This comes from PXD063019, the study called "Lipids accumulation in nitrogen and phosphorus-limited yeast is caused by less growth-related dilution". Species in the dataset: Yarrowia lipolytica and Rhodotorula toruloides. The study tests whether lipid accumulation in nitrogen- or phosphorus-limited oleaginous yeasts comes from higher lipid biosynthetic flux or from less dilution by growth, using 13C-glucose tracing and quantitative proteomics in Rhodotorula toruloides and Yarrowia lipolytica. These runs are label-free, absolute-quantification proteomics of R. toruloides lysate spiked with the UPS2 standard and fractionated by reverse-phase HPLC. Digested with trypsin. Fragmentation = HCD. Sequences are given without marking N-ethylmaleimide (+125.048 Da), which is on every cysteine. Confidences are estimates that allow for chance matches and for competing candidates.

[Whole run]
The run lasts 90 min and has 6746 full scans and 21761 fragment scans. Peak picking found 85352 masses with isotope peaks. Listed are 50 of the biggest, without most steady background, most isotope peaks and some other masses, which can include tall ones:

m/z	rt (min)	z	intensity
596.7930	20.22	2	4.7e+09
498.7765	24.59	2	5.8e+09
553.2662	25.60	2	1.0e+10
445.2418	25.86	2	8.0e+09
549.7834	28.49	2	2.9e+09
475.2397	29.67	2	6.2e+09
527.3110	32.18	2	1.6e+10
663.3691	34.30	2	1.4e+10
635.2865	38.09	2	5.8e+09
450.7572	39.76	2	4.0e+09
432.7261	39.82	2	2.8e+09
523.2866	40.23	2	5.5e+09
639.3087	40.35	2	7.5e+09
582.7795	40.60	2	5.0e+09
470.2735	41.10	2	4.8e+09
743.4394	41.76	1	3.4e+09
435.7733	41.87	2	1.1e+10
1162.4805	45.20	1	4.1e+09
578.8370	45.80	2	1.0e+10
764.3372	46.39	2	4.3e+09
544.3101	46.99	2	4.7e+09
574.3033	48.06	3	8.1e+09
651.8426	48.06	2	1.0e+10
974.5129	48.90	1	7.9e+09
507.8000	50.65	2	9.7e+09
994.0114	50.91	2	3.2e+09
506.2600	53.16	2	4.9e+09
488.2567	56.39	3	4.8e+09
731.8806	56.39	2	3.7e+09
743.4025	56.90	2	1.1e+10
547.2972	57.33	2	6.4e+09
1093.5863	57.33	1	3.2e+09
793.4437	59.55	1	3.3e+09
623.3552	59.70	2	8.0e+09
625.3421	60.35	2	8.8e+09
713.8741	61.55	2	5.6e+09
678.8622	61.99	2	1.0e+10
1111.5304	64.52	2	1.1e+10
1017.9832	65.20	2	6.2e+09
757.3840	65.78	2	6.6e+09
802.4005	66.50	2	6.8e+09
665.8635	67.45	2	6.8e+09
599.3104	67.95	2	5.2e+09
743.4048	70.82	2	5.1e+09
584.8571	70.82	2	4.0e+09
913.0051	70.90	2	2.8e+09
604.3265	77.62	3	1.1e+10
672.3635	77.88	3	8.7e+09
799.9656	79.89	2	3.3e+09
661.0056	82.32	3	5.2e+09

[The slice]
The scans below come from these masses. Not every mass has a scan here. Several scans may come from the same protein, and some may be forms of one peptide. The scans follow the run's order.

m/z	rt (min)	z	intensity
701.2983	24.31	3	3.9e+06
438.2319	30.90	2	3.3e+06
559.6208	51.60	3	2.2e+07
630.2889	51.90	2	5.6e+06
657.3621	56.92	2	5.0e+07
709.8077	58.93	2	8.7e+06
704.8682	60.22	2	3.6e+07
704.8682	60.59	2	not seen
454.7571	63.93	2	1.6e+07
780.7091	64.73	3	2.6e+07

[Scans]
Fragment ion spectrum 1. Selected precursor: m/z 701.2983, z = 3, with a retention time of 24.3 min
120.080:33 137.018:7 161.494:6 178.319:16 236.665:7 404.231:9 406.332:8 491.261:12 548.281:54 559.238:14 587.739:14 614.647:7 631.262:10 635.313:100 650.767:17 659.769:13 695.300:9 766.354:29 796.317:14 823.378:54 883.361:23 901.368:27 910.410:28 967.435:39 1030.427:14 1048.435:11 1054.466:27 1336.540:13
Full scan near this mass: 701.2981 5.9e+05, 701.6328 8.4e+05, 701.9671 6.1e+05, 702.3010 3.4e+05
Best match: EGTSHSGSASFSGSGMSGSASAR [0.90]
From: GTPase activating protein (AAT19DRAFT_10181, A0A2T0A022)
Peak identities: 404.231 y4+; 491.261 y5+; 548.281 y6+; 635.313 y7+; 766.354 y8+; 823.378 y9+; 910.410 y10+; 967.435 y11+; 1054.466 y12+; 901.368 b10+; 1048.435 b11+; 1336.540 b15+; 796.317 b9-H2O+; 883.361 b10-H2O+; 1030.427 b11-H2O+; 559.238 b12-H2O++; 587.739 b13-H2O++; 631.262 b14-H2O++; 659.769 b15-H2O++; 695.300 prec-H2O+++; 120.080 imm(F)

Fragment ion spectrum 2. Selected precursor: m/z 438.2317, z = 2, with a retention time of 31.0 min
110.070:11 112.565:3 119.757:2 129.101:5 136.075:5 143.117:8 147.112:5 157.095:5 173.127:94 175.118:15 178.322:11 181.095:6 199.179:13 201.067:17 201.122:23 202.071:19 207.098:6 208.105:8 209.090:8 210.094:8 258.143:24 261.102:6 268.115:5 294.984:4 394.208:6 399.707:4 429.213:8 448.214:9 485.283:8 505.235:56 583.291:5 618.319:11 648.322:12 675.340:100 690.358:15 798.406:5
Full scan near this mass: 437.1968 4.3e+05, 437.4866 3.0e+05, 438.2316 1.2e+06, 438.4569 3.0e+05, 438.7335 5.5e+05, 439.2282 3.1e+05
Best match: SLGLGGTDR [0.90]
From: GTPase activating protein (AAT19DRAFT_10181, A0A2T0A022)
Peak identities: 175.118 y1+; 448.214 y4+; 505.235 y5+; 618.319 y6+; 675.340 y7+; 201.122 b2+; 258.143 b3+; 173.127 a2+

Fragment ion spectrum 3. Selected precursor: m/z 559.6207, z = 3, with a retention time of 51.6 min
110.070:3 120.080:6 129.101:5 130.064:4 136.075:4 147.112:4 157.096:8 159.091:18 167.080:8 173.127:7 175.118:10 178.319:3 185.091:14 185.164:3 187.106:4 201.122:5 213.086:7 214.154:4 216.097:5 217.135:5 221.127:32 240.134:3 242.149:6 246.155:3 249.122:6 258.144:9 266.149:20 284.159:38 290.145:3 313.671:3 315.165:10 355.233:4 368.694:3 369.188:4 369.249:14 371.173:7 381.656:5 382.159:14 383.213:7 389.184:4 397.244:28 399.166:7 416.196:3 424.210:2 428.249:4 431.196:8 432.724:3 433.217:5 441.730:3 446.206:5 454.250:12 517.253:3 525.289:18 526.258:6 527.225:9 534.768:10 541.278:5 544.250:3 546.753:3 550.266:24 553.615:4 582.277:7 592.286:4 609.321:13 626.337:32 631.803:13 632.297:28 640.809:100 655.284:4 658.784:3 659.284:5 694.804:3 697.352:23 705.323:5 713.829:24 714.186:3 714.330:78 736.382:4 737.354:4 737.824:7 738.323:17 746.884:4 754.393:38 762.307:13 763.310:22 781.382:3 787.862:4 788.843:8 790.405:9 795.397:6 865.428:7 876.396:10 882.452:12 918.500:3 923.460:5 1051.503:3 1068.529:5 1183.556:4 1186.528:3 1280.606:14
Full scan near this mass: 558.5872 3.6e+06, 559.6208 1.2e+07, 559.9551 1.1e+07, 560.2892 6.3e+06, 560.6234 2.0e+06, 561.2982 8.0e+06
Best match: PSVIPDWQQTAAHAR [0.99]
From: amidase (FGENESH: predicted gene_2.565, A0A0K3CAG8)
Peak identities: 175.118 y1+; 246.155 y2+; 383.213 y3+; 454.250 y4+; 525.289 y5+; 626.337 y6+; 313.671 y6++; 754.393 y7+; 882.452 y8+; 441.730 y8++; 1068.529 y9+; 534.768 y9++; 1183.556 y10+; 592.286 y10++; 1280.606 y11+; 640.809 y11++; 697.352 y12++; 746.884 y13++; 790.405 y14++; 185.091 b2+; 284.159 b3+; 397.244 b4+; 609.321 b6+; 795.397 b7+; 923.460 b8+; 736.382 y7-H2O+; 368.694 y7-H2O++; 369.188 y7-NH3++; 865.428 y8-NH3+; 432.724 y8-H2O++; 433.217 y8-NH3++; 526.258 y9-NH3++; 631.803 y11-H2O++; 632.297 y11-NH3++; 167.080 b2-H2O+; 266.149 b3-H2O+; 157.096 a2+; 369.249 a4+; 553.615 prec-H2O+++; 187.106 internal SV; 213.086 internal PD; 399.166 internal PDW; 527.225 internal PDWQ; 544.250 internal WQQT; 655.284 internal PDWQQ; 110.070 imm(H); 159.091 imm(W)

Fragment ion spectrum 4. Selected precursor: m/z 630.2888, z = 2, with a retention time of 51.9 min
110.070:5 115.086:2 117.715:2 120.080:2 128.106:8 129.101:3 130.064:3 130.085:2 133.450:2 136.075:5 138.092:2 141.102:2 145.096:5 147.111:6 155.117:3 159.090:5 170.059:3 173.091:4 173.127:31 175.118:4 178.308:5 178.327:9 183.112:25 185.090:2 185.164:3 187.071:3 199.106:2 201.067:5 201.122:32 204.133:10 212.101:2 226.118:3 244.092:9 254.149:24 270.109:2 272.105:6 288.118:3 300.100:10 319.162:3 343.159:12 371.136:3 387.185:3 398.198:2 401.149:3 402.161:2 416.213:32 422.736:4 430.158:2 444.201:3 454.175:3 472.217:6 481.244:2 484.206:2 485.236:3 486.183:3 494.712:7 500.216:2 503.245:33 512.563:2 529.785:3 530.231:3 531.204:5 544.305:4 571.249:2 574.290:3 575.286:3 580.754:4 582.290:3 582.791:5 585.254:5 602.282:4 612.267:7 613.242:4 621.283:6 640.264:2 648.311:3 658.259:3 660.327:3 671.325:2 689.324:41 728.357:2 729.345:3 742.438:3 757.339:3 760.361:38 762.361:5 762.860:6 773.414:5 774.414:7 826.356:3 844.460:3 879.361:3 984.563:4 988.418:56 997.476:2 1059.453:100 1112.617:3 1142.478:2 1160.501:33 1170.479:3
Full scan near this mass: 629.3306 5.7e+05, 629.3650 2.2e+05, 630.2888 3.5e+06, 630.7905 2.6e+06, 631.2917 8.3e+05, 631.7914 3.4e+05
Best match: VTACAWSPDGK [0.99]
From: WD40-repeat-containing domain protein (AAT19DRAFT_14495, A0A2T0A7Y7)
Peak identities: 147.111 y1+; 204.133 y2+; 319.162 y3+; 416.213 y4+; 503.245 y5+; 689.324 y6+; 760.361 y7+; 988.418 y8+; 494.712 y8++; 1059.453 y9+; 530.231 y9++; 1160.501 y10+; 580.754 y10++; 201.122 b2+; 500.216 b4+; 571.249 b5+; 757.339 b6+; 129.101 y1-H2O+; 130.085 y1-NH3+; 398.198 y4-H2O+; 485.236 y5-H2O+; 183.112 b2-H2O+; 254.149 b3-H2O+; 826.356 b7-H2O+; 173.127 a2+; 621.283 prec-H2O++; 145.096 internal TA-CO; 173.091 internal TA; 185.090 internal SP; 270.109 internal PDG; 272.105 internal AC-CO; 300.100 internal AC; 371.136 internal ACA; 401.149 internal TAC; 159.090 imm(W)

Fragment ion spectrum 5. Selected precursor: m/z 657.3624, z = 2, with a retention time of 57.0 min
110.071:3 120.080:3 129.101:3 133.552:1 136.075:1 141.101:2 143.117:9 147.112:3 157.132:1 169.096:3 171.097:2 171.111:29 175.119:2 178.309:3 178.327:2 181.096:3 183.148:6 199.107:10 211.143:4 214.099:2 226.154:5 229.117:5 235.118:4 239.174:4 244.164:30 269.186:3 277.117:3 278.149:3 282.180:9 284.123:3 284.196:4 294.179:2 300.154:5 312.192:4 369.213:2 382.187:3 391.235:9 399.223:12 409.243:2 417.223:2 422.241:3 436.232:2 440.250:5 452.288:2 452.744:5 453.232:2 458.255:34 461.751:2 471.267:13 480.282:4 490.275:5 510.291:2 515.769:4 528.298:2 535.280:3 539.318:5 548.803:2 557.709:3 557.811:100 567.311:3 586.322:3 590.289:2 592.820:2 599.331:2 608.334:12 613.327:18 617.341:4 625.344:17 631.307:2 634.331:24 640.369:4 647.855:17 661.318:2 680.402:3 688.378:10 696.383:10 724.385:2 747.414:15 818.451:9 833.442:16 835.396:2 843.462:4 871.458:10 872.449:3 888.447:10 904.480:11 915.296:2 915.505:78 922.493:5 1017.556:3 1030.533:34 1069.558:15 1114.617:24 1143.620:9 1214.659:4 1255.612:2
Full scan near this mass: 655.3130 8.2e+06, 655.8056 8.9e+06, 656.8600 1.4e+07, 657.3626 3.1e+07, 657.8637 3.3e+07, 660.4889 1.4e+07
Best match: VALDPALYAPQR [0.50] / VAIDPALYAPQR [0.50]
From: YL1 nuclear family, transcription factor (Rt10032_c08g3435, A0A511KGB3)
Peak identities under the best match: 175.119 y1+; 471.267 y4+; 634.331 y5+; 747.414 y6+; 818.451 y7+; 915.505 y8+; 458.255 y8++; 1030.533 y9+; 515.769 y9++; 1143.620 y10+; 1214.659 y11+; 171.111 b2+; 284.196 b3+; 399.223 b4+; 567.311 b6+; 680.402 b7+; 843.462 b8+; 143.117 a2+; 539.318 a6+; 282.180 internal PAL; 284.123 internal DPA; 300.154 internal ALD; 136.075 imm(Y)

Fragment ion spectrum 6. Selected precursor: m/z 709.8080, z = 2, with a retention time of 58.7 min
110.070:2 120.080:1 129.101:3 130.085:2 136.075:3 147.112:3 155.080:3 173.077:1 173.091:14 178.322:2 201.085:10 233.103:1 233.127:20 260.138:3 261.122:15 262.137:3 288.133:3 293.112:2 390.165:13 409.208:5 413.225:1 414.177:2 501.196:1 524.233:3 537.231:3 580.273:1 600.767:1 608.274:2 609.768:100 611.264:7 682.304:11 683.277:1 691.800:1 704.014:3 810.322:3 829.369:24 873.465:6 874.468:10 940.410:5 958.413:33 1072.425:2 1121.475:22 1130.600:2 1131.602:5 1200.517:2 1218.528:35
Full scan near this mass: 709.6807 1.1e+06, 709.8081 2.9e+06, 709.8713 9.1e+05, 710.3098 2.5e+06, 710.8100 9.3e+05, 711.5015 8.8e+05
Best match: AEPYEFASDFDK [0.99]
From: amidase (FGENESH: predicted gene_2.565, A0A0K3CAG8)
Peak identities: 147.112 y1+; 262.137 y2+; 409.208 y3+; 524.233 y4+; 611.264 y5+; 682.304 y6+; 829.369 y7+; 958.413 y8+; 1121.475 y9+; 1218.528 y10+; 609.768 y10++; 201.085 b2+; 129.101 y1-H2O+; 130.085 y1-NH3+; 940.410 y8-H2O+; 1200.517 y10-H2O+; 600.767 y10-H2O++; 173.091 a2+; 233.127 internal PY-CO; 261.122 internal PY; 293.112 internal YE; 390.165 internal EPY; 537.231 internal PYEF; 120.080 imm(F); 136.075 imm(Y)

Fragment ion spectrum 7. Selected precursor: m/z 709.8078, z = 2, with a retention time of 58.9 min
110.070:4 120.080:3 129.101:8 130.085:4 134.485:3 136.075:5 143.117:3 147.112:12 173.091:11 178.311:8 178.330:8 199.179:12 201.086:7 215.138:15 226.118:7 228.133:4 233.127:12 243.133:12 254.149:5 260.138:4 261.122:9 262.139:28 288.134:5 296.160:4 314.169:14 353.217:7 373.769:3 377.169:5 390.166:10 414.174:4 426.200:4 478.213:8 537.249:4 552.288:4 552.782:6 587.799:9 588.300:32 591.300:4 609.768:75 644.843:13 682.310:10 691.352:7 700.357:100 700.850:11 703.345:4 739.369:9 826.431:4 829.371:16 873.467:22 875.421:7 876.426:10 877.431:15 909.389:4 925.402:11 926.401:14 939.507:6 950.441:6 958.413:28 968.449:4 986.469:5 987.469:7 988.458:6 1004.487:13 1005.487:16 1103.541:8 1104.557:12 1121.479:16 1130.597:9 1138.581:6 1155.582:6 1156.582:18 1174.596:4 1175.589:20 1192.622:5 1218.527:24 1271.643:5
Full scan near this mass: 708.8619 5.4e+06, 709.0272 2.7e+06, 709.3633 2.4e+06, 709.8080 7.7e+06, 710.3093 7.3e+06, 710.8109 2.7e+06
The same precursor as scan 6 and at about the same time. Shared peaks include that scan's y1+, y2+, y6+, y7+, y8+, y9+, y10+ and y10++.
Best match: AEPYEFASDFDK [0.99]
From: amidase (FGENESH: predicted gene_2.565, A0A0K3CAG8)
Peak identities: 147.112 y1+; 262.139 y2+; 682.310 y6+; 829.371 y7+; 958.413 y8+; 1121.479 y9+; 1218.527 y10+; 609.768 y10++; 201.086 b2+; 129.101 y1-H2O+; 130.085 y1-NH3+; 173.091 a2+; 390.166 internal EPY; 120.080 imm(F); 136.075 imm(Y)

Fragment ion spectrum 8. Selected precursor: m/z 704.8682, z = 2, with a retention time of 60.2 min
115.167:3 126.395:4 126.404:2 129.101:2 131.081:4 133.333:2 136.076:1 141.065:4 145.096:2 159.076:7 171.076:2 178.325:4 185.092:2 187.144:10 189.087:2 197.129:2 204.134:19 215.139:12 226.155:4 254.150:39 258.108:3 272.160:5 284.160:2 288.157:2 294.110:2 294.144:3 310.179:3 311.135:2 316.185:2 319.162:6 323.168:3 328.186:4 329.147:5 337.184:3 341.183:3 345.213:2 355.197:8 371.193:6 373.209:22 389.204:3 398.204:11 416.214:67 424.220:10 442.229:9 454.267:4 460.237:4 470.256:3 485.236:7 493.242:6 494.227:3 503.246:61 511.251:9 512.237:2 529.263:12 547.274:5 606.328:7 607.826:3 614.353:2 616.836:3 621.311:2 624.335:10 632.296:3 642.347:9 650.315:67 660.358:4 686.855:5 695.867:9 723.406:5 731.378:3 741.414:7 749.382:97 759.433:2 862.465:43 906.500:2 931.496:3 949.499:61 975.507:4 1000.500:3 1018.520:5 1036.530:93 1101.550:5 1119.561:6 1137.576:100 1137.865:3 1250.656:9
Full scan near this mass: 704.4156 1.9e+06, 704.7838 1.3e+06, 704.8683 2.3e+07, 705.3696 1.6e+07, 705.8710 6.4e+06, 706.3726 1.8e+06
Best match: GTITSSIVFSPDGK [0.99]
From: WD40-repeat-containing domain protein (AAT19DRAFT_14495, A0A2T0A7Y7)
Peak identities: 204.134 y2+; 319.162 y3+; 416.214 y4+; 503.246 y5+; 650.315 y6+; 749.382 y7+; 862.465 y8+; 949.499 y9+; 1036.530 y10+; 1137.576 y11+; 1250.656 y12+; 159.076 b2+; 272.160 b3+; 373.209 b4+; 460.237 b5+; 547.274 b6+; 660.358 b7+; 759.433 b8+; 906.500 b9+; 129.101 y1-H2O+; 398.204 y4-H2O+; 485.236 y5-H2O+; 731.378 y7-H2O+; 931.496 y9-H2O+; 1018.520 y10-H2O+; 1119.561 y11-H2O+; 616.836 y12-H2O++; 141.065 b2-H2O+; 254.150 b3-H2O+; 355.197 b4-H2O+; 442.229 b5-H2O+; 529.263 b6-H2O+; 642.347 b7-H2O+; 741.414 b8-H2O+; 975.507 b10-H2O+; 131.081 a2+; 345.213 a4+; 695.867 prec-H2O++; 171.076 internal TS-H2O; 185.092 internal SP; 187.144 internal TI-CO; 189.087 internal TS; 197.129 internal TI-H2O; 215.139 internal TI; 288.157 internal SSI; 316.185 internal TIT; 389.204 internal ITSS

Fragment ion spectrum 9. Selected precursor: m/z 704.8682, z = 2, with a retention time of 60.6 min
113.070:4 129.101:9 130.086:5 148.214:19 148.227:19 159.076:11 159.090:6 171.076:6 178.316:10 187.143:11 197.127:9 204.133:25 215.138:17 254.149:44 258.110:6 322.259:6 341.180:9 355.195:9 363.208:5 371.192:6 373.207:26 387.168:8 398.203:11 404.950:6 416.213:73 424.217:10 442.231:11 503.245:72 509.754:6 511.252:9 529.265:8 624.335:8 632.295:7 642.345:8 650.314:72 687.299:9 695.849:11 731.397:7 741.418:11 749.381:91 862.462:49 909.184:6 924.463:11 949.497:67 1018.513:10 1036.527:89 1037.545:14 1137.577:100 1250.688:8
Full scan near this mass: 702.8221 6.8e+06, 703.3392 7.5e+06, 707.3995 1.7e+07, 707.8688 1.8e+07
The same precursor as scan 8 and at about the same time. Recurring here: scan 8's y4+, y5+, y6+, y7+, y8+, y9+, y10+ and y11+.
Best match: GTITSSIVFSPDGK [0.99]
From: WD40-repeat-containing domain protein (AAT19DRAFT_14495, A0A2T0A7Y7)
Peak identities: 204.133 y2+; 416.213 y4+; 503.245 y5+; 650.314 y6+; 749.381 y7+; 862.462 y8+; 949.497 y9+; 1036.527 y10+; 1137.577 y11+; 159.076 b2+; 373.207 b4+; 129.101 y1-H2O+; 130.086 y1-NH3+; 398.203 y4-H2O+; 1018.513 y10-H2O+; 254.149 b3-H2O+; 355.195 b4-H2O+; 442.231 b5-H2O+; 529.265 b6-H2O+; 642.345 b7-H2O+; 741.418 b8-H2O+; 187.143 internal TI-CO; 197.127 internal TI-H2O; 215.138 internal TI

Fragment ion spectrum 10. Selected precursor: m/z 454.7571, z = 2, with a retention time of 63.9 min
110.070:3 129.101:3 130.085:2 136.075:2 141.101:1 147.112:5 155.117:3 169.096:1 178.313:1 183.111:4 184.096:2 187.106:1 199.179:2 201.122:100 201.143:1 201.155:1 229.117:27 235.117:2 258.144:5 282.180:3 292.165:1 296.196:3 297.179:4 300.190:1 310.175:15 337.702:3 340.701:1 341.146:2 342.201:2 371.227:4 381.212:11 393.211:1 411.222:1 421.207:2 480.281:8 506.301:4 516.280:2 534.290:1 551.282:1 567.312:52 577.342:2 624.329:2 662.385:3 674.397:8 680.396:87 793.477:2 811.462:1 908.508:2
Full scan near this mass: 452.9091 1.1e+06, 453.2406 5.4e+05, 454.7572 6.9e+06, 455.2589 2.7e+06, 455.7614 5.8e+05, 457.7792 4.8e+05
Best match: unknown

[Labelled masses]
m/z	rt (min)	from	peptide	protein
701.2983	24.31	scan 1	EGTSHSGSASFSGSGMSGSASAR	GTPase activating protein (A0A2T0A022)
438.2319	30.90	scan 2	SLGLGGTDR	GTPase activating protein (A0A2T0A022)
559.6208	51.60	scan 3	PSVIPDWQQTAAHAR	amidase (A0A0K3CAG8)
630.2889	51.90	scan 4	VTACAWSPDGK	WD40-repeat-containing domain protein (A0A2T0A7Y7)
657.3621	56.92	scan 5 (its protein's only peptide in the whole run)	VALDPALYAPQR (I or L uncertain)	YL1 nuclear family, transcription factor (A0A511KGB3) (rests on one peptide)
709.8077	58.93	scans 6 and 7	AEPYEFASDFDK	amidase (A0A0K3CAG8)
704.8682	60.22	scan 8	GTITSSIVFSPDGK	WD40-repeat-containing domain protein (A0A2T0A7Y7)
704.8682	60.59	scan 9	GTITSSIVFSPDGK	WD40-repeat-containing domain protein (A0A2T0A7Y7)
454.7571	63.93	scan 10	not assigned	-
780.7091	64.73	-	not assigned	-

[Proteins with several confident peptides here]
- Scans 1 and 2: 2 peptides of GTPase activating protein (AAT19DRAFT_10181, A0A2T0A022). These scans cover residues 364-386 and 1311-1319 of its 1694 residues.
- Scans 3, 6 and 7: 2 peptides of amidase (FGENESH: predicted gene_2.565, A0A0K3CAG8). These scans cover residues 2-16 and 495-506 of its 550 residues.
- Scans 4, 8 and 9: 2 peptides of WD40-repeat-containing domain protein (AAT19DRAFT_14495, A0A2T0A7Y7). These scans cover residues 260-270 and 304-317 of its 621 residues.